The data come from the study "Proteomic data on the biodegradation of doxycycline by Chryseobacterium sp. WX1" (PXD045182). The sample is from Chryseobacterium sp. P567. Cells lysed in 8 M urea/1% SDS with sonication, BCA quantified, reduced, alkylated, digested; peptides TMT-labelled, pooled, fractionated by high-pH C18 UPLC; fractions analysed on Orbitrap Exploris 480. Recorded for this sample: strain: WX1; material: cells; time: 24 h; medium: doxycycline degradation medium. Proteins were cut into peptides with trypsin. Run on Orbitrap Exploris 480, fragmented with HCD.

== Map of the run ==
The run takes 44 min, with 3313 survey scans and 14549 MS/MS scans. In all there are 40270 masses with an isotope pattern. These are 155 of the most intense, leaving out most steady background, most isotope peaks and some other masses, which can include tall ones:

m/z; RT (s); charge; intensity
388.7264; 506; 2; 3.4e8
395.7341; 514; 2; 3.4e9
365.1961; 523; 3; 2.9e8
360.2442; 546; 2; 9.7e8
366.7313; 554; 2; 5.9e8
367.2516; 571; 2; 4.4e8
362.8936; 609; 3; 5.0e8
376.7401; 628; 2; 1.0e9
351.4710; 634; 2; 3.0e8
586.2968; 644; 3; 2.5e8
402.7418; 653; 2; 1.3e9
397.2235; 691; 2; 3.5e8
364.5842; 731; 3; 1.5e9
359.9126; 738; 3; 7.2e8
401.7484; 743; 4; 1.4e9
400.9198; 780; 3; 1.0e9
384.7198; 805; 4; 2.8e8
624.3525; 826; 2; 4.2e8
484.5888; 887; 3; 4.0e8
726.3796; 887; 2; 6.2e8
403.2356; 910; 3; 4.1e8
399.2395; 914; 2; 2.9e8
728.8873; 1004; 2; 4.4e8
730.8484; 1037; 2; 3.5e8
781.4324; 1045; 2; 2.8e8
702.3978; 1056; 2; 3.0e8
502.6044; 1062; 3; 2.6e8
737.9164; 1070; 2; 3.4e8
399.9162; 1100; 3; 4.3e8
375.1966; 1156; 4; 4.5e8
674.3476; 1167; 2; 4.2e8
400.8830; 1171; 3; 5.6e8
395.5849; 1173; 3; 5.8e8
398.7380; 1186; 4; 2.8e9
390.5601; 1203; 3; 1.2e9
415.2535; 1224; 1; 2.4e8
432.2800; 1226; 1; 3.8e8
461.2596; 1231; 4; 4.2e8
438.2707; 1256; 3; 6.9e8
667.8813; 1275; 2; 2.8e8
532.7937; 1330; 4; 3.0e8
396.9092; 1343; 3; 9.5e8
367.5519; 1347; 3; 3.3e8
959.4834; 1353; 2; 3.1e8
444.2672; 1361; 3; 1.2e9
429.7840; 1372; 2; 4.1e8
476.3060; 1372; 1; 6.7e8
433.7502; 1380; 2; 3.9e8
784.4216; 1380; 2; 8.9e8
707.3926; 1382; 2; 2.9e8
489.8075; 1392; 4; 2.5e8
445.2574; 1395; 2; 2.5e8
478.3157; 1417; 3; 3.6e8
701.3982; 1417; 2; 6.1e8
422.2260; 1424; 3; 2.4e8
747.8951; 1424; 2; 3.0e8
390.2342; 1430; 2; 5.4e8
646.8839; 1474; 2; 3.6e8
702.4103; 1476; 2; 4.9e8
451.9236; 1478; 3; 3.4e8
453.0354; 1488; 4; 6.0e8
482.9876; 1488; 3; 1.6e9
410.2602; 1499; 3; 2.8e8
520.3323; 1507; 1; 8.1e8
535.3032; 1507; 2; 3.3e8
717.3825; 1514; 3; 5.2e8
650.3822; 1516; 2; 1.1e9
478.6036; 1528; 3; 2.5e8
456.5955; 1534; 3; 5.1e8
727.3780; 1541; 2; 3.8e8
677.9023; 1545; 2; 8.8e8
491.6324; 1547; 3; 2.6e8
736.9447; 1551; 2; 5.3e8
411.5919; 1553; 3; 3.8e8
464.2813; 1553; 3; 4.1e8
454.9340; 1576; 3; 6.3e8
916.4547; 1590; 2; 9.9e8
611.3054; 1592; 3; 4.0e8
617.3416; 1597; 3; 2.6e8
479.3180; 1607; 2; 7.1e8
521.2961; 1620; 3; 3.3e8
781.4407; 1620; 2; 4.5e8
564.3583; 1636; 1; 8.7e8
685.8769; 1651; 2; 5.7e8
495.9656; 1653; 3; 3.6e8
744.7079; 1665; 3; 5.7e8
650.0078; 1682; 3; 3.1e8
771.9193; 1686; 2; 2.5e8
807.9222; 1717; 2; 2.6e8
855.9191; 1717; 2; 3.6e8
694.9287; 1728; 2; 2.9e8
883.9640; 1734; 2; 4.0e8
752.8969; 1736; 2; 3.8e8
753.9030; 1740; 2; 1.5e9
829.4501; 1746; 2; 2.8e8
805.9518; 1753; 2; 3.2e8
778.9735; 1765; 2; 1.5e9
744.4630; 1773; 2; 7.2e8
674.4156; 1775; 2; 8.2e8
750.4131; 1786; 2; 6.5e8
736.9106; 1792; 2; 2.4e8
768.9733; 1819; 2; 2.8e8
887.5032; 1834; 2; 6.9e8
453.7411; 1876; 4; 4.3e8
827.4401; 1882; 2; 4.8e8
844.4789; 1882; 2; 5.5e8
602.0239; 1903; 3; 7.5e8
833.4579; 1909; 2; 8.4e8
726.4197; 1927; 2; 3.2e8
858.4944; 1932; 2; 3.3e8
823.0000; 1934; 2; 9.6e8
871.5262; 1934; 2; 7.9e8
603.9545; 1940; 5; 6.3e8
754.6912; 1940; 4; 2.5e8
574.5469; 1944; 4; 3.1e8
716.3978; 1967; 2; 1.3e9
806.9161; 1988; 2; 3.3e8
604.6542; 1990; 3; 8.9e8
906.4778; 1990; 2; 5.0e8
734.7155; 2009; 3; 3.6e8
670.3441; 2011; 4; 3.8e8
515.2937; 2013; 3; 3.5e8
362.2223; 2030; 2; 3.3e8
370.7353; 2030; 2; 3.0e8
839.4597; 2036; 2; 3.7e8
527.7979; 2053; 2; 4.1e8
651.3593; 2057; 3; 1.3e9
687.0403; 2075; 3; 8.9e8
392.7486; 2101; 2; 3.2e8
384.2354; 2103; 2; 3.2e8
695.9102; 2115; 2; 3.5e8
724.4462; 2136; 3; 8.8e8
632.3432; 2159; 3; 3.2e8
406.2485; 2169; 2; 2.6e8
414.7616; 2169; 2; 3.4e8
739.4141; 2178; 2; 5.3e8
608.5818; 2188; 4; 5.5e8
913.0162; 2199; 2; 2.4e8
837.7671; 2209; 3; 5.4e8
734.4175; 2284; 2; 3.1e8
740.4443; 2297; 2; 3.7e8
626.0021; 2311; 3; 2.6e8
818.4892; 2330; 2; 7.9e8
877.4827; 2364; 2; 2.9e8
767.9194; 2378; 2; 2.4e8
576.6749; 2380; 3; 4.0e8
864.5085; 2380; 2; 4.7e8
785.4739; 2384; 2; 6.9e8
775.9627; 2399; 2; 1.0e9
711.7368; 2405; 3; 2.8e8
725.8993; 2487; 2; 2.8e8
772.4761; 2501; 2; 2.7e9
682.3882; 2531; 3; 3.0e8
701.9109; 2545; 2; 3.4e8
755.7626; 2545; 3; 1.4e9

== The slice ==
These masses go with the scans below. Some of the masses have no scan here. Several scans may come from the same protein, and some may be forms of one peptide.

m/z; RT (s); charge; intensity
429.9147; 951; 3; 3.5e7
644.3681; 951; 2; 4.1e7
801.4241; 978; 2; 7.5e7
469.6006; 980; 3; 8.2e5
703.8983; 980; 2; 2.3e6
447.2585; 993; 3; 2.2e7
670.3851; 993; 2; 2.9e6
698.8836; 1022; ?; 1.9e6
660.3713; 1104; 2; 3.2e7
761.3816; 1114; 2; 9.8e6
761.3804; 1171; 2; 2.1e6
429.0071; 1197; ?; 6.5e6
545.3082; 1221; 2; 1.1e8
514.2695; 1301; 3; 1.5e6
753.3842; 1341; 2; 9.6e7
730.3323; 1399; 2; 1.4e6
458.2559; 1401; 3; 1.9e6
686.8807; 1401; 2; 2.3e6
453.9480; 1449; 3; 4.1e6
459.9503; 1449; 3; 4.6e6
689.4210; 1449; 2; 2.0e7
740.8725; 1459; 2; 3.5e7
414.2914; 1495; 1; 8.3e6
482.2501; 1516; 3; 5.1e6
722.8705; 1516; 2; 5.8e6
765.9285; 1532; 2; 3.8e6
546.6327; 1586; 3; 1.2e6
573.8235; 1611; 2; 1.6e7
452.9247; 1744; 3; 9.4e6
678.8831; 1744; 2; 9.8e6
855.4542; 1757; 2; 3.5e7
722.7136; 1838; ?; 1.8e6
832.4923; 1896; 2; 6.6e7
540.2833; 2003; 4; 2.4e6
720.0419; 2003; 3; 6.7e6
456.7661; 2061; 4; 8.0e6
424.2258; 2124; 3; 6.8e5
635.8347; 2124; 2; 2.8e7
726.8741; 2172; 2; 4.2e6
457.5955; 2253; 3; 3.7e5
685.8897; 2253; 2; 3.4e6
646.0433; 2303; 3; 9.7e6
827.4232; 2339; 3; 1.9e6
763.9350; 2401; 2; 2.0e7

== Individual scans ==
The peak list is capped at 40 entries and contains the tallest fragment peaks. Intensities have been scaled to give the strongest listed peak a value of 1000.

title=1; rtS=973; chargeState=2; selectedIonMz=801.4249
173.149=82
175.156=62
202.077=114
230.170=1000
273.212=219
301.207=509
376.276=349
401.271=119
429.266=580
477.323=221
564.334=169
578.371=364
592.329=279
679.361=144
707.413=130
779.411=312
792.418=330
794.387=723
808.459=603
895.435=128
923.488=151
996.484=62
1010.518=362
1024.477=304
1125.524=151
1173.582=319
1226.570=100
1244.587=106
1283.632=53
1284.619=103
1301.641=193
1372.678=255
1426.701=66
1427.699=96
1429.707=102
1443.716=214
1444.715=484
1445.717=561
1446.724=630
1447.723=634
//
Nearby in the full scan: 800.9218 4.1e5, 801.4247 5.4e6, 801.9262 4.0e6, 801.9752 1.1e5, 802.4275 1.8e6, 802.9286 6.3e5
Peptide call: [TMT6plex]-AQYSDTETTK[TMT6plex] (99%)
Source protein: Tetratricopeptide repeat protein (EU348_12335, A0A411DNQ3, Chryseobacterium indologenes)
Marked peaks: 230.170: intact tag, 273.212: a1, 301.207: b1, 376.276: y1, 401.271: a2, 429.266: b2, 477.323: y2, 564.334: a3, 578.371: y3, 592.329: b3, 679.361: b4, 707.413: y4, 792.418: prec-H2O++, 794.387: b5, 808.459: y5, 895.435: b6, 923.488: y6, 996.484: a7, 1010.518: y7, 1024.477: b7, 1125.524: b8, 1173.582: y8, 1226.570: b9, 1283.632: y9-H2O, 1284.619: y9-NH3, 1301.641: y9

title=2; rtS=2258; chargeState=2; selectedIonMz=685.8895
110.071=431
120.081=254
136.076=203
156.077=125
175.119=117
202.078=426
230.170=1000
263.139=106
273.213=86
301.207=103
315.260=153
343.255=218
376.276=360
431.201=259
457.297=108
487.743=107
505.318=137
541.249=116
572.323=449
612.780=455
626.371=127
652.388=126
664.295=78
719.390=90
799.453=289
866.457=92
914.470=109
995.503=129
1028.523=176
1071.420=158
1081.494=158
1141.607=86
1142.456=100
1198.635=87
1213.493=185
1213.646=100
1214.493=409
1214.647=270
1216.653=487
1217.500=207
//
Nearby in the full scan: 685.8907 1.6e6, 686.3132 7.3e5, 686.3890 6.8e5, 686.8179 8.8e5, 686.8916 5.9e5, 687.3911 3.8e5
Peptide call: [TMT6plex]-LNDFFEK[TMT6plex] (99%)
Source protein: Phenylalanine--tRNA ligase alpha subunit (pheS, A0A411DQ78, Chryseobacterium indologenes)
Marked peaks: 120.081: immonium F, 230.170: intact tag, 315.260: a1, 343.255: b1, 376.276: y1, 457.297: b2, 505.318: y2, 572.323: b3, 652.388: y3, 719.390: b4, 799.453: y4, 866.457: b5, 995.503: b6, 1028.523: y6

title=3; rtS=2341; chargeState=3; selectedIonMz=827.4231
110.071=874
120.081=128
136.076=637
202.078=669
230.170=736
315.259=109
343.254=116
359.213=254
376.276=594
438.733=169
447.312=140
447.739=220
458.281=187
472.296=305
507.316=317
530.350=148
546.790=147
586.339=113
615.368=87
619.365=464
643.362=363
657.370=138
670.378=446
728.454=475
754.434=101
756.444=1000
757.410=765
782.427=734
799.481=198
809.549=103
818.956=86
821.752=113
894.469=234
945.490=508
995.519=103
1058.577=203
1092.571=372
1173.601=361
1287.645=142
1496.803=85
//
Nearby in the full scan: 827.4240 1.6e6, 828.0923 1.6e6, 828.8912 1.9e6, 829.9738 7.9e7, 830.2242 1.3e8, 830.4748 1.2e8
Peptide call: [TMT6plex]-EIFYYLDNTPTHSYMK[TMT6plex] (85%); [TMT6plex]-ELFYYLDNTPTHSYMK[TMT6plex] (15%)
The sequence fits with Ile and with Leu.
Source protein: Glucosidase (EU348_11910, A0A411DNE7, Chryseobacterium indologenes)
Marked peaks (top candidate): 110.071: immonium H, 120.081: immonium F, 136.076: immonium Y, 230.170: intact tag, 359.213: b1, 376.276: y1, 438.733: y5-H2O++, 447.739: y5++, 472.296: b2, 507.316: y2, 546.790: y7++, 619.365: b3, 670.378: y3, 754.434: a4, 757.410: y4, 782.427: b4, 821.752: prec-NH3+++, 894.469: y5, 945.490: b5, 995.519: y6, 1058.577: b6, 1092.571: y7, 1173.601: b7, 1287.645: b8

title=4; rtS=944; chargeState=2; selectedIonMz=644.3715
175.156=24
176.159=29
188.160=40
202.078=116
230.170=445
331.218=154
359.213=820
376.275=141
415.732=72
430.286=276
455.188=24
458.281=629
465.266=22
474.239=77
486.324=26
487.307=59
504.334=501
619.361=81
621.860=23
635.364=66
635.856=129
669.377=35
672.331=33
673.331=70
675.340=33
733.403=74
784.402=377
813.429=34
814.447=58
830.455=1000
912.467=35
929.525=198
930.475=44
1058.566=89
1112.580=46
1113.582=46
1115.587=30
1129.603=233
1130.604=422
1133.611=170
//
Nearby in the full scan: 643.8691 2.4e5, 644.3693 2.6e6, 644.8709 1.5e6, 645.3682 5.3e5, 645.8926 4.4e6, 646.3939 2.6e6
Peptide call: [TMT6plex]-EVPNDQK[TMT6plex] (95%)
Source protein: Phenylalanine--tRNA ligase alpha subunit (pheS, A0A411DQ78, Chryseobacterium indologenes)
Marked peaks: 230.170: intact tag, 331.218: a1, 359.213: b1, 376.275: y1, 415.732: y5++, 430.286: a2, 455.188: PNDQ internal, 458.281: b2, 465.266: y6++, 486.324: y2-H2O, 487.307: y2-NH3, 504.334: y2, 619.361: y3, 635.364: prec-H2O++, 635.856: prec-NH3++, 669.377: b4, 733.403: y4, 784.402: b5, 813.429: y5-NH3, 830.455: y5, 912.467: b6, 929.525: y6

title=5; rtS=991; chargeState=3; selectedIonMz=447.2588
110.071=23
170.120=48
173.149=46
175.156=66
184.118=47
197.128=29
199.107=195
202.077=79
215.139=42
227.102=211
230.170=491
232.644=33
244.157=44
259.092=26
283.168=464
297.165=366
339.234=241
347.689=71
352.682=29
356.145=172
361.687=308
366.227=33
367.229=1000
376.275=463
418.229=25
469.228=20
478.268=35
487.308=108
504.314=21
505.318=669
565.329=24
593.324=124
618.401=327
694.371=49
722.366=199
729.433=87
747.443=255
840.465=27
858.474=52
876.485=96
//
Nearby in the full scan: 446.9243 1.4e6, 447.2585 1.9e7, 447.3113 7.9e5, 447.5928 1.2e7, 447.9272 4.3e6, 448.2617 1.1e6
Peptide call: [TMT6plex]-HPEELEK[TMT6plex] (99%)
Source protein: NUDIX domain-containing protein (EU348_03555, A0A411DIT4, Chryseobacterium indologenes)
Marked peaks: 110.071: immonium H, 184.118: b1++, 199.107: PE-CO internal, 227.102: PE internal, 230.170: intact tag, 232.644: b2++, 244.157: y2-H2O++, 259.092: EE internal, 297.165: b3++, 339.234: a1, 352.682: b4-H2O++, 356.145: PEE internal, 361.687: b4++, 367.229: b1, 376.275: y1, 418.229: b5++, 469.228: PEEL internal, 478.268: y6-H2O++, 487.308: y2-H2O, 505.318: y2, 565.329: a3, 593.324: b3, 618.401: y3, 694.371: a4, 722.366: b4, 729.433: y4-H2O, 747.443: y4, 858.474: y5-H2O, 876.485: y5

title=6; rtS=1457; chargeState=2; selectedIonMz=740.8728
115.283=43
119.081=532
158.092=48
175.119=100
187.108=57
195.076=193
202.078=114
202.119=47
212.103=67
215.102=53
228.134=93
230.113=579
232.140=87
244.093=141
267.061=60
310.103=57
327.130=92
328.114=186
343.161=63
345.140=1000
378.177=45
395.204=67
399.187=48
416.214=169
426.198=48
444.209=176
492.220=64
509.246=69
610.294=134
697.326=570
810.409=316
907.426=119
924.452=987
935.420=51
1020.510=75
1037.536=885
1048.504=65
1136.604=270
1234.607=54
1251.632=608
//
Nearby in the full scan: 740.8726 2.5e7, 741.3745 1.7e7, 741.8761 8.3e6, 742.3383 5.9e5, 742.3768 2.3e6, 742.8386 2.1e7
Peptide call: TQDVINISTNYGR (50%); TQDVINLSTNYGR (50%)
The sequence fits with Ile and with Leu.
Source protein: DUF3078 domain-containing protein (EU348_18315, A0A411DRN0, Chryseobacterium indologenes)
Marked peaks (top candidate): 158.092: y1-NH3, 175.119: y1, 187.108: DV-CO internal, 202.119: a2, 212.103: b2-H2O, 215.102: DV internal, 228.134: IN internal, 230.113: b2, 232.140: y2, 244.093: QD internal, 327.130: b3-H2O, 328.114: b3-NH3, 343.161: QDV internal, 345.140: b3, 378.177: y3-NH3, 395.204: y3, 416.214: a4, 426.198: b4-H2O, 444.209: b4, 492.220: y4-NH3, 509.246: y4, 610.294: y5, 697.326: y6, 810.409: y7, 907.426: y8-NH3, 924.452: y8, 1020.510: y9-NH3, 1037.536: y9, 1136.604: y10, 1234.607: y11-NH3, 1251.632: y11

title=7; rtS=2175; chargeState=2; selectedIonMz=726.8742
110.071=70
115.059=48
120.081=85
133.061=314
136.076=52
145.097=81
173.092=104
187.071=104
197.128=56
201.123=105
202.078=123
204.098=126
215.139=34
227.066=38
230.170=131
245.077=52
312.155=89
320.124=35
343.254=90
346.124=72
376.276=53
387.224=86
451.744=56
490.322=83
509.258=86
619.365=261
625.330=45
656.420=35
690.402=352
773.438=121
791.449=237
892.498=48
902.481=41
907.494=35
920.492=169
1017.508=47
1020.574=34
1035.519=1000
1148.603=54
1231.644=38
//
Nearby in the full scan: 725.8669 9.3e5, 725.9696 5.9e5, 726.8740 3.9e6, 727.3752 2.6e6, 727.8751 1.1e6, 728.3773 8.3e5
Peptide call: [TMT6plex]-LFEATEDITAN (99%)
Source protein: 3-hydroxy-3-methylglutaryl coenzyme A reductase (EU348_06450, A0A411DKI6, Chryseobacterium indologenes)
Marked peaks: 120.081: immonium F, 133.061: y1, 145.097: AT-CO internal, 173.092: AT internal, 187.071: y2-NH3, 197.128: IT-H2O internal, 204.098: y2, 215.139: IT internal, 227.066: ED-H2O internal, 230.170: intact tag, 245.077: ED internal, 343.254: b1, 346.124: TED internal, 490.322: b2, 619.365: b3, 690.402: b4, 773.438: b5-H2O, 791.449: b5, 892.498: a6, 902.481: b6-H2O, 920.492: b6, 1017.508: b7-H2O, 1035.519: b7, 1148.603: b8, 1231.644: b9-H2O

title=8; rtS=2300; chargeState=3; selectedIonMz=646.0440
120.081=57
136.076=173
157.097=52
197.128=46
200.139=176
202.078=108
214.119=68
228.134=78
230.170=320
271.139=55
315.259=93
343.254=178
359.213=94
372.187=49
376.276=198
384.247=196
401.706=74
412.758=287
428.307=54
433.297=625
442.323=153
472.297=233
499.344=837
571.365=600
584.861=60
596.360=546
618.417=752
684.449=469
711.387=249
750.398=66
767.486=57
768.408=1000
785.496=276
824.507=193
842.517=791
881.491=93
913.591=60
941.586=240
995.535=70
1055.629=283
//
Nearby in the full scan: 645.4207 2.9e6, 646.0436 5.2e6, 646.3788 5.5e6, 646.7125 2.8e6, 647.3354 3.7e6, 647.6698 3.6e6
Peptide call: [TMT6plex]-EIVLTGVNIGDYGK[TMT6plex] (99%)
Source protein: Threonylcarbamoyladenosine tRNA methylthiotransferase MtaB (mtaB, A0AAD1DXD4, Chryseobacterium indologenes)
Marked peaks: 136.076: immonium Y, 157.097: GV internal, 200.139: NI-CO internal, 214.119: VN internal, 228.134: NI internal, 230.170: intact tag, 271.139: GVN internal, 359.213: b1, 372.187: TGVN internal, 376.276: y1, 433.297: y2, 472.297: b2, 571.365: b3, 596.360: y3, 684.449: b4, 711.387: y4, 750.398: y5-H2O, 767.486: b5-H2O, 768.408: y5, 785.496: b5, 824.507: b6-H2O, 842.517: b6, 881.491: y6, 913.591: a7, 941.586: b7, 995.535: y7, 1055.629: b8

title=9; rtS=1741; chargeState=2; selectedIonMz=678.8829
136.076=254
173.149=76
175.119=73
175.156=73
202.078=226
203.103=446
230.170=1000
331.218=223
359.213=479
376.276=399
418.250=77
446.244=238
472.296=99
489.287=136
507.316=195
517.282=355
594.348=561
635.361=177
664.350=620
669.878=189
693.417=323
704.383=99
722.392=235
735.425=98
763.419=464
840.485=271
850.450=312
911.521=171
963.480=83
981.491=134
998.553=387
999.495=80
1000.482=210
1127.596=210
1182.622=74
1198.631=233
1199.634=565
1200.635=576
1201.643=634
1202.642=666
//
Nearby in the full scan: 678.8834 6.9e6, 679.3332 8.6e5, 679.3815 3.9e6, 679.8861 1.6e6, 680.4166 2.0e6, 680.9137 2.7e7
Peptide call: [TMT6plex]-ESAFVSMK[TMT6plex] (99%)
Source protein: Tetratricopeptide repeat protein (EU348_12335, A0A411DNQ3, Chryseobacterium indologenes)
Marked peaks: 230.170: intact tag, 331.218: a1, 359.213: b1, 376.276: y1, 418.250: a2, 446.244: b2, 489.287: a3, 507.316: y2, 517.282: b3, 594.348: y3, 664.350: b4, 669.878: prec-H2O++, 693.417: y4, 735.425: a5, 763.419: b5, 840.485: y5, 850.450: b6, 911.521: y6, 963.480: b7-H2O, 981.491: b7, 998.553: y7

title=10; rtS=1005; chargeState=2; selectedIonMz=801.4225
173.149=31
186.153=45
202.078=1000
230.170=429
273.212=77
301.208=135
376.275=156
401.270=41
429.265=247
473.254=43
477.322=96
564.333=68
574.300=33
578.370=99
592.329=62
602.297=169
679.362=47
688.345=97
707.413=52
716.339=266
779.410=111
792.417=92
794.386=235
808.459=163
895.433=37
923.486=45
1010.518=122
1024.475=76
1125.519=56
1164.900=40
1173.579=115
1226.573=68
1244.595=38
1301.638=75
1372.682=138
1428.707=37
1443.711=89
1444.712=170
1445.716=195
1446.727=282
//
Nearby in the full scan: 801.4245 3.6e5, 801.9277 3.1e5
Same precursor as scan 1. The peaks in common include that scan's y2, y3, y4, y5, y6, y7, y8 and y9.
Peptide call: [TMT6plex]-AQYSDTETTK[TMT6plex] (99%)
Source protein: Tetratricopeptide repeat protein (EU348_12335, A0A411DNQ3, Chryseobacterium indologenes)
Marked peaks: 230.170: intact tag, 273.212: a1, 301.208: b1, 376.275: y1, 401.270: a2, 429.265: b2, 477.322: y2, 564.333: a3, 578.370: y3, 592.329: b3, 679.362: b4, 707.413: y4, 792.417: prec-H2O++, 794.386: b5, 808.459: y5, 895.433: b6, 923.486: y6, 1010.518: y7, 1024.475: b7, 1125.519: b8, 1173.579: y8, 1226.573: b9, 1301.638: y9

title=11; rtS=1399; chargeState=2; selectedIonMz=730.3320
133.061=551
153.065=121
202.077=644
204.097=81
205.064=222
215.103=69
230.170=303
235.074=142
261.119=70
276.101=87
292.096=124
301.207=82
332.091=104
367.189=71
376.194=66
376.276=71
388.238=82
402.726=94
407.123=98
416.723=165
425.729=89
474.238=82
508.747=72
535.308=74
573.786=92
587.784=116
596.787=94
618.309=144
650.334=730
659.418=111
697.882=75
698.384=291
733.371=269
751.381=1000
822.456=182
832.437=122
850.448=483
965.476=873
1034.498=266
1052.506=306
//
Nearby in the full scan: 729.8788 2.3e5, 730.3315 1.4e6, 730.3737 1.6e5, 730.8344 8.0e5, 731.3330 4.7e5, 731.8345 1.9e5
Peptide call: [TMT6plex]-ASFDTVDSM[Oxidation]GAN (99%)
Source protein: 3-hydroxy-3-methylglutaryl coenzyme A reductase (EU348_06450, A0A411DKI6, Chryseobacterium indologenes)
Marked peaks: 133.061: y1, 204.097: y2, 205.064: M[Oxidation]G internal, 215.103: VD internal, 230.170: intact tag, 235.074: SM[Oxidation] internal, 261.119: y3, 276.101: M[Oxidation]GA internal, 292.096: SM[Oxidation]G internal, 301.207: b1, 388.238: b2, 407.123: DSM[Oxidation]G internal, 535.308: b3, 650.334: b4, 733.371: b5-H2O, 751.381: b5, 822.456: a6, 832.437: b6-H2O, 850.448: b6, 965.476: b7, 1034.498: b8-H2O, 1052.506: b8

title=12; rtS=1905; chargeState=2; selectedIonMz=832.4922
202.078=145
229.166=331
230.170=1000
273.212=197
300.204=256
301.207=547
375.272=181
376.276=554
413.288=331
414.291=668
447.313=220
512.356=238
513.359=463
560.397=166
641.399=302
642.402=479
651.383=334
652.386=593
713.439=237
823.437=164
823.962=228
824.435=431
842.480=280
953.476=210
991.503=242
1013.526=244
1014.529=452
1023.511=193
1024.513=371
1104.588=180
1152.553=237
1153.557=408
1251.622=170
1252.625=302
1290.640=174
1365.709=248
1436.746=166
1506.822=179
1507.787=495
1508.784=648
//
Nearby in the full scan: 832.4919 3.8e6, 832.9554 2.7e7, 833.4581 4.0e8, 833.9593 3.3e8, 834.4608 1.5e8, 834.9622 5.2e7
Peptide call: [TMT6plex]-TQFEQQIIAK[TMT6plex] (90%)
Source protein: Tetratricopeptide repeat protein (EU348_12335, A0A411DNQ3, Chryseobacterium indologenes)
Marked peaks: 230.170: intact tag, 376.276: y1, 447.313: y2, 560.397: y3, 991.503: b6, 1104.588: b7

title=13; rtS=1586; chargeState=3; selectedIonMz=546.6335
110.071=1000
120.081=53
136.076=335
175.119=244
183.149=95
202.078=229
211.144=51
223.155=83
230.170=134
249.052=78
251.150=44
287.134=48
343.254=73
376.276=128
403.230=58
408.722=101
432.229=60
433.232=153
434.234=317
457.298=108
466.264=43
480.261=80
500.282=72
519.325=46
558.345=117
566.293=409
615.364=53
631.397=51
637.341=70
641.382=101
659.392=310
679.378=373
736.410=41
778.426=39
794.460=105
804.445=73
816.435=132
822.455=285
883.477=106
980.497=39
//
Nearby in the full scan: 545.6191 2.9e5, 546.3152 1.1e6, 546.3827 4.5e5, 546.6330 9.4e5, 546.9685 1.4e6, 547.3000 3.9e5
Peptide call: [TMT6plex]-INTTYHIYVER (99%)
Source protein: NUDIX domain-containing protein (EU348_03555, A0A411DIT4, Chryseobacterium indologenes)
Marked peaks: 110.071: immonium H, 136.076: immonium Y, 175.119: y1, 223.155: HI-CO internal, 230.170: intact tag, 251.150: HI internal, 287.134: y2-NH3, 343.254: b1, 403.230: y3, 408.722: y6++, 457.298: b2, 480.261: b6++, 558.345: b3, 566.293: y4, 631.397: a4, 641.382: b4-H2O, 659.392: b4, 679.378: y5, 794.460: a5, 804.445: b5-H2O, 816.435: y6, 822.455: b5

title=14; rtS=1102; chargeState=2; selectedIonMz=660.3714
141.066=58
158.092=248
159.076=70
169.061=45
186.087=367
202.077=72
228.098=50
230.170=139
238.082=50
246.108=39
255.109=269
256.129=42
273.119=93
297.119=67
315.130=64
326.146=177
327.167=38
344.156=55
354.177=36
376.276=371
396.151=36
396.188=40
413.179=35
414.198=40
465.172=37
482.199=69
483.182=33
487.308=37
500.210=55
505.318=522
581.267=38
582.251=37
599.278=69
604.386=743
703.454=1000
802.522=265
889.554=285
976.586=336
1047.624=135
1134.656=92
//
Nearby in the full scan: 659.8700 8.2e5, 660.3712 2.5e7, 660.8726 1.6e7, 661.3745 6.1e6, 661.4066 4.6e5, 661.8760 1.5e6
Peptide call: NASASSVVVEK[TMT6plex] (99%)
Source protein: Phenylalanine--tRNA ligase alpha subunit (pheS, A0A411DQ78, Chryseobacterium indologenes)
Marked peaks: 141.066: AS-H2O internal, 158.092: a2, 159.076: AS internal, 169.061: b2-NH3, 186.087: b2, 228.098: SAS-H2O internal, 230.170: intact tag, 246.108: SAS internal, 255.109: b3-H2O, 273.119: b3, 326.146: b4-H2O, 344.156: b4, 376.276: y1, 413.179: b5-H2O, 487.308: y2-H2O, 500.210: b6-H2O, 505.318: y2, 599.278: b7-H2O, 604.386: y3, 703.454: y4, 802.522: y5, 889.554: y6, 976.586: y7, 1047.624: y8, 1134.656: y9

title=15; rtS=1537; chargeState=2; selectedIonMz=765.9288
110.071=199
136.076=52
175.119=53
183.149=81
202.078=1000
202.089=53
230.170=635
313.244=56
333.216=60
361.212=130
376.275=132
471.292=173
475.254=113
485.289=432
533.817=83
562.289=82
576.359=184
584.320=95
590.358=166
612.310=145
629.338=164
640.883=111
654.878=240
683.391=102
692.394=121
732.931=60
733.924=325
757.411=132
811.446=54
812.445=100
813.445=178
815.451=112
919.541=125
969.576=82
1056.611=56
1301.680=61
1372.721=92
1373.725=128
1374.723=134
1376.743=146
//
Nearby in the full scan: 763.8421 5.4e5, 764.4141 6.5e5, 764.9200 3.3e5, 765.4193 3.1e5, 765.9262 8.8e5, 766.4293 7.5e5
Peptide call: [TMT6plex]-MNHK[TMT6plex]PIEGF (99%)
Source protein: 3-hydroxy-3-methylglutaryl coenzyme A reductase (EU348_06450, A0A411DKI6, Chryseobacterium indologenes)
Marked peaks: 110.071: immonium H, 230.170: intact tag, 333.216: a1, 361.212: b1, 475.254: b2, 485.289: b4++, 533.817: b5++, 562.289: y5, 584.320: a3, 590.358: b6++, 612.310: b3, 654.878: b7++, 683.391: b8++, 757.411: prec-NH3++, 919.541: y6, 969.576: b4, 1056.611: y7

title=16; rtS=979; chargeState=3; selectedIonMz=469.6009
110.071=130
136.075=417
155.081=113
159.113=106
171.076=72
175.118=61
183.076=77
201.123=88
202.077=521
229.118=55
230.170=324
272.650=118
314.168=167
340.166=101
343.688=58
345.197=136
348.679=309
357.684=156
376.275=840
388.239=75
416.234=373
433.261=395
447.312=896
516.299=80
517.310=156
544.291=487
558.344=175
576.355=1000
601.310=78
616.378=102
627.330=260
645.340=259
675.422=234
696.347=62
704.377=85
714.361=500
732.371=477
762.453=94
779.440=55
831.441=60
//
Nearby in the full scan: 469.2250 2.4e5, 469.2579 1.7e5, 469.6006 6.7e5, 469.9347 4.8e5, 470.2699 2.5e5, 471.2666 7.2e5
Peptide call: [TMT6plex]-DAQTSVEAK[TMT6plex] (99%)
Source protein: Uncharacterized protein (EU348_16120, A0A411DQH7, Chryseobacterium indologenes)
Marked peaks: 201.123: VE-CO internal, 229.118: VE internal, 230.170: intact tag, 345.197: b1, 376.275: y1, 388.239: a2, 416.234: b2, 447.312: y2, 516.299: a3, 544.291: b3, 558.344: y3-H2O, 576.355: y3, 627.330: b4-H2O, 645.340: b4, 675.422: y4, 704.377: a5, 714.361: b5-H2O, 732.371: b5, 762.453: y5, 831.441: b6

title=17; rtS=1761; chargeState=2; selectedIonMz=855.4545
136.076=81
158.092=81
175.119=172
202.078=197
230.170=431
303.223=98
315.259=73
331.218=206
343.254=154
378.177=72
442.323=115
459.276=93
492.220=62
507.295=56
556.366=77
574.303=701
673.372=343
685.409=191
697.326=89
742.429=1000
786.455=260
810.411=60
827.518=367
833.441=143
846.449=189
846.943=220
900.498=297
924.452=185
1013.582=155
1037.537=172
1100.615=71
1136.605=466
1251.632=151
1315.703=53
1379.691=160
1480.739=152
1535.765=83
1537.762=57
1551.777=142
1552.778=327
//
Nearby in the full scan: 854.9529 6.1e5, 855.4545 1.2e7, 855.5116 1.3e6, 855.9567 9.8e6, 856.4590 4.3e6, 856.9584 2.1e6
Peptide call: [TMT6plex]-TQDVINISTNYGR (90%); [TMT6plex]-TQDVINLSTNYGR (10%)
The sequence fits with Ile and with Leu.
Source protein: DUF3078 domain-containing protein (EU348_18315, A0A411DRN0, Chryseobacterium indologenes)
Marked peaks (top candidate): 136.076: immonium Y, 158.092: y1-NH3, 175.119: y1, 230.170: intact tag, 303.223: a1, 331.218: b1, 378.177: y3-NH3, 459.276: b2, 492.220: y4-NH3, 574.303: b3, 673.372: b4, 697.326: y6, 786.455: b5, 810.411: y7, 846.449: prec-H2O++, 846.943: prec-NH3++, 900.498: b6, 924.452: y8, 1013.582: b7, 1037.537: y9, 1100.615: b8, 1136.605: y10, 1251.632: y11, 1315.703: b10, 1379.691: y12

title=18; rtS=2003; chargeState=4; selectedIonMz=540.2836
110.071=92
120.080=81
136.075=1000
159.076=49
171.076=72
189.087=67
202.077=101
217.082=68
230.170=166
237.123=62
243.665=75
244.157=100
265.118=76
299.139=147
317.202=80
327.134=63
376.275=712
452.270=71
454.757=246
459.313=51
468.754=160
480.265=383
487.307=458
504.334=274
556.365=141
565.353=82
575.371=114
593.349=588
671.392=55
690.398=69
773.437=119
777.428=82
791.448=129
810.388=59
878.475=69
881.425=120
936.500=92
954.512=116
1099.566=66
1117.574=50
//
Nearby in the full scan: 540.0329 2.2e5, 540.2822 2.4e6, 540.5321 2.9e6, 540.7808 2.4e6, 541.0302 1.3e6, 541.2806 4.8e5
Peptide call: [TMT6plex]-SYLPTYYYTSDAQK[TMT6plex] (99%)
Source protein: Tetratricopeptide repeat protein (EU348_12335, A0A411DNQ3, Chryseobacterium indologenes)
Marked peaks: 136.075: immonium Y, 171.076: TS-H2O internal, 189.087: TS internal, 230.170: intact tag, 237.123: TY-CO internal, 244.157: y2-NH3++, 265.118: TY internal, 299.139: YY-CO internal, 317.202: b1, 327.134: YY internal, 376.275: y1, 452.270: a2, 480.265: b2, 487.307: y2-NH3, 504.334: y2, 565.353: a3, 575.371: y3, 593.349: b3, 690.398: b4, 773.437: b5-H2O, 777.428: y5, 791.448: b5, 878.475: y6, 936.500: b6-H2O, 954.512: b6, 1099.566: b7-H2O, 1117.574: b7

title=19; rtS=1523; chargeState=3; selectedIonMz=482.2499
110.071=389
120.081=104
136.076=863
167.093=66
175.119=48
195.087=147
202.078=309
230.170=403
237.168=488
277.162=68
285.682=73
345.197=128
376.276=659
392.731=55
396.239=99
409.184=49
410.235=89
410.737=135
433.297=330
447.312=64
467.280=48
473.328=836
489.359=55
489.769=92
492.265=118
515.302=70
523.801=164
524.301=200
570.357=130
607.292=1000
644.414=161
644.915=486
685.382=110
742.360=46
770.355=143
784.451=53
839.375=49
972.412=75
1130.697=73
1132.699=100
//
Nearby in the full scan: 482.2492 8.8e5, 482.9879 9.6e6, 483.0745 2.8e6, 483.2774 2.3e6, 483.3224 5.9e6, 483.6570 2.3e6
Peptide call: [TMT6plex]-DFDYSDPK[TMT6plex] (90%)
Source protein: Tetratricopeptide repeat protein (EU348_12335, A0A411DNQ3, Chryseobacterium indologenes)
Marked peaks: 120.081: immonium F, 136.076: immonium Y, 230.170: intact tag, 237.168: y2++, 345.197: b1, 376.276: y1, 473.328: y2, 492.265: b2, 607.292: b3, 742.360: a4, 770.355: b4, 839.375: b5-H2O, 972.412: b6

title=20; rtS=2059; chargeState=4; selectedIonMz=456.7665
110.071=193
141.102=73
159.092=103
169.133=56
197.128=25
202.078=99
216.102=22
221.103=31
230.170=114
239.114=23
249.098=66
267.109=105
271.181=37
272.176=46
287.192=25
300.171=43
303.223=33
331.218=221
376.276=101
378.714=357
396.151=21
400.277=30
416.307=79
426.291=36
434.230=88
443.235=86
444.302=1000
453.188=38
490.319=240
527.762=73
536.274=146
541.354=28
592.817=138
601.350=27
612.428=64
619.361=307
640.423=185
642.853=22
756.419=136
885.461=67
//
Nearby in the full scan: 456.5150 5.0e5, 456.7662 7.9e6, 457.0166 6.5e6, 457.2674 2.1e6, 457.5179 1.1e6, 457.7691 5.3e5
Peptide call: [TMT6plex]-TLPVLWEHENK[TMT6plex] (99%)
Source protein: Threonylcarbamoyladenosine tRNA methylthiotransferase MtaB (mtaB, A0AAD1DXD4, Chryseobacterium indologenes)
Marked peaks: 110.071: immonium H, 159.092: immonium W, 169.133: PV-CO internal, 197.128: PV internal, 230.170: intact tag, 239.114: EH-CO internal, 249.098: EH-H2O internal, 267.109: EH internal, 272.176: LW-CO internal, 300.171: LW internal, 303.223: a1, 331.218: b1, 376.276: y1, 378.714: y4++, 396.151: EHE internal, 416.307: a2, 426.291: b2-H2O, 434.230: y5-H2O++, 443.235: y5++, 444.302: b2, 453.188: WEH internal, 490.319: y2, 527.762: y6-NH3++, 536.274: y6++, 541.354: b3, 592.817: y7++, 601.350: y3-H2O, 612.428: a4, 619.361: y3, 640.423: b4, 756.419: y4, 885.461: y5

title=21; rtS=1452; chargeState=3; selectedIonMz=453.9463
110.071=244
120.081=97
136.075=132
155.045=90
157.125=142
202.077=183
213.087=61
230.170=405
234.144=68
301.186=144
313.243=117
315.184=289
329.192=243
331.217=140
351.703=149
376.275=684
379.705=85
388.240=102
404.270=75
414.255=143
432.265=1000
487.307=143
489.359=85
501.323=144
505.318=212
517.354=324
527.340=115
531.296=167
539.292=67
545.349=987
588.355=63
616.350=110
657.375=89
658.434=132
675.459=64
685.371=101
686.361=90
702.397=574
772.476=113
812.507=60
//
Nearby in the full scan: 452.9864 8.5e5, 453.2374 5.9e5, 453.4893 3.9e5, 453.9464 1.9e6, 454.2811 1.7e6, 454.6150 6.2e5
Peptide call: [TMT6plex]-TTIINT[Dehydrated]EK[TMT6plex] (85%)
Source protein: 3-hydroxy-3-methylglutaryl coenzyme A reductase (EU348_06450, A0A411DKI6, Chryseobacterium indologenes)
Marked peaks: 213.087: T[Dehydrated]E internal, 230.170: intact tag, 331.217: b1, 351.703: y4++, 376.275: y1, 404.270: a2, 414.255: b2-H2O, 432.265: b2, 487.307: y2-H2O, 505.318: y2, 517.354: a3, 527.340: b3-H2O, 545.349: b3, 588.355: y3, 658.434: b4, 685.371: y4-NH3, 702.397: y4, 772.476: b5

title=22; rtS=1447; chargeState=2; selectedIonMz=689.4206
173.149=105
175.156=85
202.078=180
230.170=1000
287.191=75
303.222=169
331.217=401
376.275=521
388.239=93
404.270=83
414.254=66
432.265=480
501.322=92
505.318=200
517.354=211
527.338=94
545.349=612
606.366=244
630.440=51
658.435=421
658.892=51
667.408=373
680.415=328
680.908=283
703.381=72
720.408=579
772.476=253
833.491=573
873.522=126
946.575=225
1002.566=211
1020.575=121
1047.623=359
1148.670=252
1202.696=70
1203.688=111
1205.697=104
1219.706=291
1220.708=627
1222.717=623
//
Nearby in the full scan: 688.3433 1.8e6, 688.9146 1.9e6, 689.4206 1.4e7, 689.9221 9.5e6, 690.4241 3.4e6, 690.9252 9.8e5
Against scan 21, the neutral mass is about 18.01 Da heavier. Recurring here: that scan's b1, b2, b3, b4, b5, y1 and y2. Shifted by that mass: scan 21's y3 to 606.366, y4 to 720.408.
Peptide call: [TMT6plex]-TTIINTEK[TMT6plex] (99%)
Source protein: 3-hydroxy-3-methylglutaryl coenzyme A reductase (EU348_06450, A0A411DKI6, Chryseobacterium indologenes)
Marked peaks: 230.170: intact tag, 303.222: a1, 331.217: b1, 376.275: y1, 404.270: a2, 414.254: b2-H2O, 432.265: b2, 505.318: y2, 517.354: a3, 527.338: b3-H2O, 545.349: b3, 606.366: y3, 630.440: a4, 658.435: b4, 680.415: prec-H2O++, 680.908: prec-NH3++, 703.381: y4-NH3, 720.408: y4, 772.476: b5, 833.491: y5, 873.522: b6, 946.575: y6, 1002.566: b7, 1047.623: y7

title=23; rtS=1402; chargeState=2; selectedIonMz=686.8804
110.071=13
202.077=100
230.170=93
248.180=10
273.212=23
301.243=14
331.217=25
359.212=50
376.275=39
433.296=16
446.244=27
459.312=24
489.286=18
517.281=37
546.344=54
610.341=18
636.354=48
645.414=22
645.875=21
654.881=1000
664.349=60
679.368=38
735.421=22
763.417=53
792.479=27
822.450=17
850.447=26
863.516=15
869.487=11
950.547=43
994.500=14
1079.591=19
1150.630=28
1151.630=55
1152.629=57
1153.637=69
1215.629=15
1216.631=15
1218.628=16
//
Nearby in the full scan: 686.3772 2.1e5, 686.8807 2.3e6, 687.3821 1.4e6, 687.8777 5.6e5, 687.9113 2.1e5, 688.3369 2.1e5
Compared with scan 9, this peptide measures about 16.00 Da heavier. The peaks in common include scan 9's b1, b2, b3, b4, b5, b6 and y1. Moved by the same mass: scan 9's y3 to 610.341.
Peptide call: [TMT6plex]-ESAFVSM[Oxidation]K[TMT6plex] (99%)
Source protein: Tetratricopeptide repeat protein (EU348_12335, A0A411DNQ3, Chryseobacterium indologenes)
Marked peaks: 230.170: intact tag, 331.217: a1, 359.212: b1, 376.275: y1, 446.244: b2, 459.312: y2-CH4SO, 489.286: a3, 517.281: b3, 546.344: y3-CH4SO, 610.341: y3, 636.354: a4, 645.414: y4-CH4SO, 654.881: prec-CH4SO++, 664.349: b4, 735.421: a5, 763.417: b5, 792.479: y5-CH4SO, 822.450: a6, 850.447: b6, 863.516: y6-CH4SO, 950.547: y7-CH4SO

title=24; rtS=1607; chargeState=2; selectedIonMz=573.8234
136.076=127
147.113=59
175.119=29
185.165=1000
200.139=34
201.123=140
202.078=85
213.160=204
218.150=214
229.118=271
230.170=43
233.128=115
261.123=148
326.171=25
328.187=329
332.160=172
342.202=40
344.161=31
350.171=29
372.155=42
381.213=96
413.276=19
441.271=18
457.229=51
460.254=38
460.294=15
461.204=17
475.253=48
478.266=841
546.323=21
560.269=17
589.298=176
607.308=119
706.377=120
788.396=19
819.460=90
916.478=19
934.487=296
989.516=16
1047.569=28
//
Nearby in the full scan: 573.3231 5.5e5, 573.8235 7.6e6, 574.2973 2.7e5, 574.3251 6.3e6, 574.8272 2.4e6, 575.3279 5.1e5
Peptide call: [TMT6plex]-EDIAEALR selected as M+1 (25%)
Source protein: Response regulator transcription factor (EU348_09685, A0A411DM50, Chryseobacterium indologenes), if the peptide is right
Marked peaks: 175.119: y1, 230.170: intact tag, 328.187: y6-NH3++

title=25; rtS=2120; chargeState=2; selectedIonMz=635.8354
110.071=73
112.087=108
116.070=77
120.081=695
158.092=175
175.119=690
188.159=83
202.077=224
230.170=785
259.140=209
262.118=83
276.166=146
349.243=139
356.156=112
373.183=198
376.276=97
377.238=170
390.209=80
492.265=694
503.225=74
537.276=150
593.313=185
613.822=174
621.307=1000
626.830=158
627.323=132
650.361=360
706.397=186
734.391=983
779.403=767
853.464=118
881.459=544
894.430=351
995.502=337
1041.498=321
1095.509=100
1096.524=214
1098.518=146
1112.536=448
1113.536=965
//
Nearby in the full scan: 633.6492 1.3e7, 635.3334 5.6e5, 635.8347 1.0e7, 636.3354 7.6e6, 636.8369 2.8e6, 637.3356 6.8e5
Peptide call: [TMT6plex]-FDEIFNTR (99%)
Source protein: Glucosidase (EU348_11910, A0A411DNE7, Chryseobacterium indologenes)
Marked peaks: 112.087: immonium R-NH3, 120.081: immonium F, 158.092: y1-NH3, 175.119: y1, 230.170: intact tag, 259.140: y2-NH3, 262.118: FN internal, 276.166: y2, 349.243: a1, 373.183: y3-NH3, 377.238: b1, 390.209: y3, 492.265: b2, 537.276: y4, 593.313: a3, 621.307: b3, 626.830: prec-H2O++, 627.323: prec-NH3++, 650.361: y5, 706.397: a4, 734.391: b4, 779.403: y6, 853.464: a5, 881.459: b5, 894.430: y7, 995.502: b6

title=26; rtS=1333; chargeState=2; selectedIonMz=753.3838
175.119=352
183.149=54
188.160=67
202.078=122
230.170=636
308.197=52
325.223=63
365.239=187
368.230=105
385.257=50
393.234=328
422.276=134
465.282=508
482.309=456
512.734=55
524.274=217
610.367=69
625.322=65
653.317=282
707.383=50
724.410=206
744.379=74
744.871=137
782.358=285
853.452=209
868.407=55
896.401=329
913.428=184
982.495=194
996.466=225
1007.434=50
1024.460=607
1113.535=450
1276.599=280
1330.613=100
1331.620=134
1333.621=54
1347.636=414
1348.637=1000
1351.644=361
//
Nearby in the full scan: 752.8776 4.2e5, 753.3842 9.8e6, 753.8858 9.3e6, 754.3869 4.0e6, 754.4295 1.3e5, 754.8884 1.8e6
Peptide call: [TMT6plex]-YMEENQPPIR (99%)
Source protein: Phenylalanine--tRNA ligase alpha subunit (pheS, A0A411DQ78, Chryseobacterium indologenes)
Marked peaks: 175.119: y1, 230.170: intact tag, 308.197: PPI internal, 365.239: a1, 368.230: y3-NH3, 385.257: y3, 393.234: b1, 465.282: y4-NH3, 482.309: y4, 524.274: b2, 610.367: y5, 625.322: a3, 653.317: b3, 707.383: y6-NH3, 724.410: y6, 744.379: prec-H2O++, 744.871: prec-NH3++, 782.358: b4, 853.452: y7, 868.407: a5, 896.401: b5, 982.495: y8, 996.466: a6, 1007.434: b6-NH3, 1024.460: b6, 1113.535: y9

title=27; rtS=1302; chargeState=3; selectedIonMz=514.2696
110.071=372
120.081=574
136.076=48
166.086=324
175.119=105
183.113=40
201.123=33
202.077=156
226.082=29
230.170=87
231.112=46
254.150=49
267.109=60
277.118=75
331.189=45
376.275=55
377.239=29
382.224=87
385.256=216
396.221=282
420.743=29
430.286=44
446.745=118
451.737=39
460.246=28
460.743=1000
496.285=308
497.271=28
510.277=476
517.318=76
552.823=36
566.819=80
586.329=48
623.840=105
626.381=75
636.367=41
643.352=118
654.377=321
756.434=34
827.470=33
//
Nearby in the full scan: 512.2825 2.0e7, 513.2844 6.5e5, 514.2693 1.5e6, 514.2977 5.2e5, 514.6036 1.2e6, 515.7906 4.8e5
Peptide call: [TMT6plex]-TVSHHEVINEF (99%)
Source protein: 3-hydroxy-3-methylglutaryl coenzyme A reductase (EU348_06450, A0A411DKI6, Chryseobacterium indologenes)
Marked peaks: 110.071: immonium H, 120.081: immonium F, 166.086: y1, 230.170: intact tag, 267.109: HE internal, 277.118: y2-H2O, 396.221: b5++, 430.286: b2, 451.737: b6-H2O++, 460.743: b6++, 510.277: b7++, 517.318: b3, 566.819: b8++, 623.840: b9++, 626.381: a4, 636.367: b4-H2O, 654.377: b4

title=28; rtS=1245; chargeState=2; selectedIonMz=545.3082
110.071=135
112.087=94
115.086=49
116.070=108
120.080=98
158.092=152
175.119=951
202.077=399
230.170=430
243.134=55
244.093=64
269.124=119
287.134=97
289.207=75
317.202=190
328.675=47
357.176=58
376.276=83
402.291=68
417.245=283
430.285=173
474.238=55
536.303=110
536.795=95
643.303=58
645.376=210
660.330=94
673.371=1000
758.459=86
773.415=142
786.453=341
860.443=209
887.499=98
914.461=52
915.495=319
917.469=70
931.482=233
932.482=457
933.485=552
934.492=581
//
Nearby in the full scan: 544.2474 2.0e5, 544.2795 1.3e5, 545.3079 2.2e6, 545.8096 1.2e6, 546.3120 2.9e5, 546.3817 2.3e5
Peptide call: [TMT6plex]-SINELER (70%)
Source protein: Tetratricopeptide repeat protein (EU348_12335, A0A411DNQ3, Chryseobacterium indologenes), if the peptide is right
Marked peaks: 112.087: immonium R-NH3, 158.092: y1-NH3, 175.119: y1, 230.170: intact tag, 243.134: EL internal, 244.093: NE internal, 287.134: y2-NH3, 289.207: a1, 317.202: b1, 357.176: INE internal, 402.291: a2, 417.245: y3, 430.285: b2, 536.303: prec-H2O++, 536.795: prec-NH3++, 643.303: y5-NH3, 645.376: a4, 660.330: y5, 673.371: b4, 758.459: a5, 773.415: y6, 786.453: b5, 887.499: a6, 915.495: b6

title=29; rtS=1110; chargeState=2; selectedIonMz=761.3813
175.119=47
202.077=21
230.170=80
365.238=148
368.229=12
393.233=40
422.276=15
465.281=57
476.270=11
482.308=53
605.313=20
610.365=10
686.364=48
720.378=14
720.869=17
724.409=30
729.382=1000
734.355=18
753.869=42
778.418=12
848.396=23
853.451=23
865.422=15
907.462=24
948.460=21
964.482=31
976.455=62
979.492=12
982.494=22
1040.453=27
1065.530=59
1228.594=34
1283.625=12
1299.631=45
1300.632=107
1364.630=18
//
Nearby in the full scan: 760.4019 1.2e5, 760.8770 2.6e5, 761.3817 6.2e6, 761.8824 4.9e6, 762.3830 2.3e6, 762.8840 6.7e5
Against scan 26, this peptide measures about 16.00 Da heavier. The peaks in common include scan 26's b1, y1, y4, y5, y6, y7 and y8. Shifted by that mass: that scan's b6 to 1040.453.
Peptide call: [TMT6plex]-YM[Oxidation]EENQPPIR (99%)
Source protein: Phenylalanine--tRNA ligase alpha subunit (pheS, A0A411DQ78, Chryseobacterium indologenes)
Marked peaks: 175.119: y1, 230.170: intact tag, 365.238: a1, 368.229: y3-NH3, 393.233: b1, 465.281: y4-NH3, 476.270: b2-CH4SO, 482.308: y4, 605.313: b3-CH4SO, 610.365: y5, 724.409: y6, 729.382: prec-CH4SO++, 734.355: b4-CH4SO, 848.396: b5-CH4SO, 853.451: y7, 964.482: y8-H2O, 976.455: b6-CH4SO, 982.494: y8, 1040.453: b6, 1065.530: y9-CH4SO

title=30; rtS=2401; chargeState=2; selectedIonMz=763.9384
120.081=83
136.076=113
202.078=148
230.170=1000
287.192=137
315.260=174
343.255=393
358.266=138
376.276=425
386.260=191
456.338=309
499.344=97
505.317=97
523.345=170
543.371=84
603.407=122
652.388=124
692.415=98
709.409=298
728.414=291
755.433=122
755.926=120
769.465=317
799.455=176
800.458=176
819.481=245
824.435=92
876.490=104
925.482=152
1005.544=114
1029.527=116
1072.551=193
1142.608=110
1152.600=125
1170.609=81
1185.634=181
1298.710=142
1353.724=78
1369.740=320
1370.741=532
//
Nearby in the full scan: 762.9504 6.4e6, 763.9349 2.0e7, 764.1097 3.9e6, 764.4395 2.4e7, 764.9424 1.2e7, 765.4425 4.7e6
Against scan 2, this peptide measures about 156.10 Da heavier. Shared peaks include that scan's y1, y2, y3 and y4. Shifted by that mass: that scan's b1 to 499.344 (b3 here), b3 to 728.414 (b5 here).
Peptide call: [TMT6plex]-GVLNDFFEK[TMT6plex] (90%)
Source protein: Phenylalanine--tRNA ligase alpha subunit (pheS, A0A411DQ78, Chryseobacterium indologenes)
Marked peaks: 120.081: immonium F, 230.170: intact tag, 287.192: b1, 358.266: a2, 376.276: y1, 386.260: b2, 499.344: b3, 505.317: y2, 652.388: y3, 728.414: b5, 799.455: y4, 800.458: y4 13C

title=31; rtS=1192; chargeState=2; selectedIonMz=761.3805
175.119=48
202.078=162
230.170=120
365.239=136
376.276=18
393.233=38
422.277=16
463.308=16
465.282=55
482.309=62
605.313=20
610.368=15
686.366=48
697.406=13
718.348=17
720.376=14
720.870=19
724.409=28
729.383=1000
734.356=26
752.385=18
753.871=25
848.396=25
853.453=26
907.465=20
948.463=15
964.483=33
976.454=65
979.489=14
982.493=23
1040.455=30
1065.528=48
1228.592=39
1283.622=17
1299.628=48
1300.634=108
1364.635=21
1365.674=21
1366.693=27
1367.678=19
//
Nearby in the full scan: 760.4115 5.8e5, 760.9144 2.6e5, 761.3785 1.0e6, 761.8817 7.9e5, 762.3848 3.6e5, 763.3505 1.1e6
The same precursor as scan 29. Recurring here: scan 29's b1, b6, y1, y4, y5, y6, y7 and y8.
Peptide call: [TMT6plex]-YM[Oxidation]EENQPPIR (99%)
Source protein: Phenylalanine--tRNA ligase alpha subunit (pheS, A0A411DQ78, Chryseobacterium indologenes)
Marked peaks: 175.119: y1, 230.170: intact tag, 365.239: a1, 393.233: b1, 465.282: y4-NH3, 482.309: y4, 605.313: b3-CH4SO, 610.368: y5, 724.409: y6, 729.383: prec-CH4SO++, 734.356: b4-CH4SO, 848.396: b5-CH4SO, 853.453: y7, 964.483: y8-H2O, 976.454: b6-CH4SO, 982.493: y8, 1040.455: b6, 1065.528: y9-CH4SO

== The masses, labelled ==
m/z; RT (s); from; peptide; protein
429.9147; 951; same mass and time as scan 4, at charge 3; [TMT6plex]-EVPNDQK[TMT6plex]; pheS
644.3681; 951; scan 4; [TMT6plex]-EVPNDQK[TMT6plex]; pheS
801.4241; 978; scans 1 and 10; [TMT6plex]-AQYSDTETTK[TMT6plex]; Tetratricopeptide repeat protein (A0A411DNQ3)
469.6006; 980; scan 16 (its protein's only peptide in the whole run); [TMT6plex]-DAQTSVEAK[TMT6plex]; Uncharacterized protein (A0A411DQH7) (rests on one peptide)
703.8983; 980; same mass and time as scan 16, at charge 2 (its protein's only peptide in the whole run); [TMT6plex]-DAQTSVEAK[TMT6plex]; Uncharacterized protein (A0A411DQH7) (rests on one peptide)
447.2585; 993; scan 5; [TMT6plex]-HPEELEK[TMT6plex]; NUDIX domain-containing protein (A0A411DIT4)
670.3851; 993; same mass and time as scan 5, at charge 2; [TMT6plex]-HPEELEK[TMT6plex]; NUDIX domain-containing protein (A0A411DIT4)
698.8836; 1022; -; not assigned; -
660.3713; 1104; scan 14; NASASSVVVEK[TMT6plex]; pheS
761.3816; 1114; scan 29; [TMT6plex]-YM[Oxidation]EENQPPIR; pheS
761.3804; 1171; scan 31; [TMT6plex]-YM[Oxidation]EENQPPIR; pheS
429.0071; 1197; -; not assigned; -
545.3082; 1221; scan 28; [TMT6plex]-SINELER (uncertain); Tetratricopeptide repeat protein (A0A411DNQ3), if the peptide is right
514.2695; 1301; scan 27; [TMT6plex]-TVSHHEVINEF; 3-hydroxy-3-methylglutaryl coenzyme A reductase (A0A411DKI6)
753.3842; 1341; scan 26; [TMT6plex]-YMEENQPPIR; pheS
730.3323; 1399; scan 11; [TMT6plex]-ASFDTVDSM[Oxidation]GAN; 3-hydroxy-3-methylglutaryl coenzyme A reductase (A0A411DKI6)
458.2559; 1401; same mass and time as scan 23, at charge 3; [TMT6plex]-ESAFVSM[Oxidation]K[TMT6plex]; Tetratricopeptide repeat protein (A0A411DNQ3)
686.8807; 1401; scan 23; [TMT6plex]-ESAFVSM[Oxidation]K[TMT6plex]; Tetratricopeptide repeat protein (A0A411DNQ3)
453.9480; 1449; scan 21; [TMT6plex]-TTIINT[Dehydrated]EK[TMT6plex]; 3-hydroxy-3-methylglutaryl coenzyme A reductase (A0A411DKI6)
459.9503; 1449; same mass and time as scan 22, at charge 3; [TMT6plex]-TTIINTEK[TMT6plex]; 3-hydroxy-3-methylglutaryl coenzyme A reductase (A0A411DKI6)
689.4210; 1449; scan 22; [TMT6plex]-TTIINTEK[TMT6plex]; 3-hydroxy-3-methylglutaryl coenzyme A reductase (A0A411DKI6)
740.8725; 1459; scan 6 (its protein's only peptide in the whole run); TQDVINISTNYGR (I or L uncertain); DUF3078 domain-containing protein (A0A411DRN0) (rests on one peptide)
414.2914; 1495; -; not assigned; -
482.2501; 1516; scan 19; [TMT6plex]-DFDYSDPK[TMT6plex]; Tetratricopeptide repeat protein (A0A411DNQ3)
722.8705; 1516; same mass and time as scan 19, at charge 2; [TMT6plex]-DFDYSDPK[TMT6plex]; Tetratricopeptide repeat protein (A0A411DNQ3)
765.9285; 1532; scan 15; [TMT6plex]-MNHK[TMT6plex]PIEGF; 3-hydroxy-3-methylglutaryl coenzyme A reductase (A0A411DKI6)
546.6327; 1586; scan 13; [TMT6plex]-INTTYHIYVER; NUDIX domain-containing protein (A0A411DIT4)
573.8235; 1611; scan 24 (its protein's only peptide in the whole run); [TMT6plex]-EDIAEALR selected as M+1 (only a guess); Response regulator transcription factor (A0A411DM50), if the peptide is right (rests on one peptide)
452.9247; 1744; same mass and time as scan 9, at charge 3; [TMT6plex]-ESAFVSMK[TMT6plex]; Tetratricopeptide repeat protein (A0A411DNQ3)
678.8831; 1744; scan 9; [TMT6plex]-ESAFVSMK[TMT6plex]; Tetratricopeptide repeat protein (A0A411DNQ3)
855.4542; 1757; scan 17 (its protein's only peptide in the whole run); [TMT6plex]-TQDVINISTNYGR; DUF3078 domain-containing protein (A0A411DRN0) (rests on one peptide)
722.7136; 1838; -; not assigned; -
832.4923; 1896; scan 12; [TMT6plex]-TQFEQQIIAK[TMT6plex]; Tetratricopeptide repeat protein (A0A411DNQ3)
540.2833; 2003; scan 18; [TMT6plex]-SYLPTYYYTSDAQK[TMT6plex]; Tetratricopeptide repeat protein (A0A411DNQ3)
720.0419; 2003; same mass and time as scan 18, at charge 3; [TMT6plex]-SYLPTYYYTSDAQK[TMT6plex]; Tetratricopeptide repeat protein (A0A411DNQ3)
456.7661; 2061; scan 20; [TMT6plex]-TLPVLWEHENK[TMT6plex]; mtaB
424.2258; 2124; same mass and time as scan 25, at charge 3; [TMT6plex]-FDEIFNTR; Glucosidase (A0A411DNE7)
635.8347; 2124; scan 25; [TMT6plex]-FDEIFNTR; Glucosidase (A0A411DNE7)
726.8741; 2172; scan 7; [TMT6plex]-LFEATEDITAN; 3-hydroxy-3-methylglutaryl coenzyme A reductase (A0A411DKI6)
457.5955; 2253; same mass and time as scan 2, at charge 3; [TMT6plex]-LNDFFEK[TMT6plex]; pheS
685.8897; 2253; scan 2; [TMT6plex]-LNDFFEK[TMT6plex]; pheS
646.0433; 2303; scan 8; [TMT6plex]-EIVLTGVNIGDYGK[TMT6plex]; mtaB
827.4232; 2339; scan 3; [TMT6plex]-EIFYYLDNTPTHSYMK[TMT6plex]; Glucosidase (A0A411DNE7)
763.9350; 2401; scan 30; [TMT6plex]-GVLNDFFEK[TMT6plex]; pheS

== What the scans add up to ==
- Scans 1, 9, 10, 12, 18, 19 and 23: 5 peptides of Tetratricopeptide repeat protein (EU348_12335, A0A411DNQ3, Chryseobacterium indologenes). These scans cover residues 259-266, 332-345, 596-605, 847-854 and 883-892 of its 906 residues. Scan 28 may belong here too.
- Scans 2, 4, 14, 26, 29, 30 and 31: 5 peptides of Phenylalanine--tRNA ligase alpha subunit (pheS, A0A411DQ78, Chryseobacterium indologenes). These scans cover residues 35-43, 46-52, 75-85 and 173-182 of its 336 residues.
- Scans 3 and 25: 2 peptides of Glucosidase (EU348_11910, A0A411DNE7, Chryseobacterium indologenes). These scans cover residues 103-118 and 322-329 of its 871 residues.
- Scans 5 and 13: 2 peptides of NUDIX domain-containing protein (EU348_03555, A0A411DIT4, Chryseobacterium indologenes). These scans cover residues 16-22 and 127-137 of its 202 residues.
- Scans 7, 11, 15, 21, 22 and 27: 5 peptides of 3-hydroxy-3-methylglutaryl coenzyme A reductase (EU348_06450, A0A411DKI6, Chryseobacterium indologenes). These scans cover residues 1-9, 108-115, 142-152, 180-191 and 426-436 of its 442 residues.
- Scans 8 and 20: 2 peptides of Threonylcarbamoyladenosine tRNA methylthiotransferase MtaB (mtaB, A0AAD1DXD4, Chryseobacterium indologenes). These scans cover residues 194-207 and 385-395 of its 448 residues.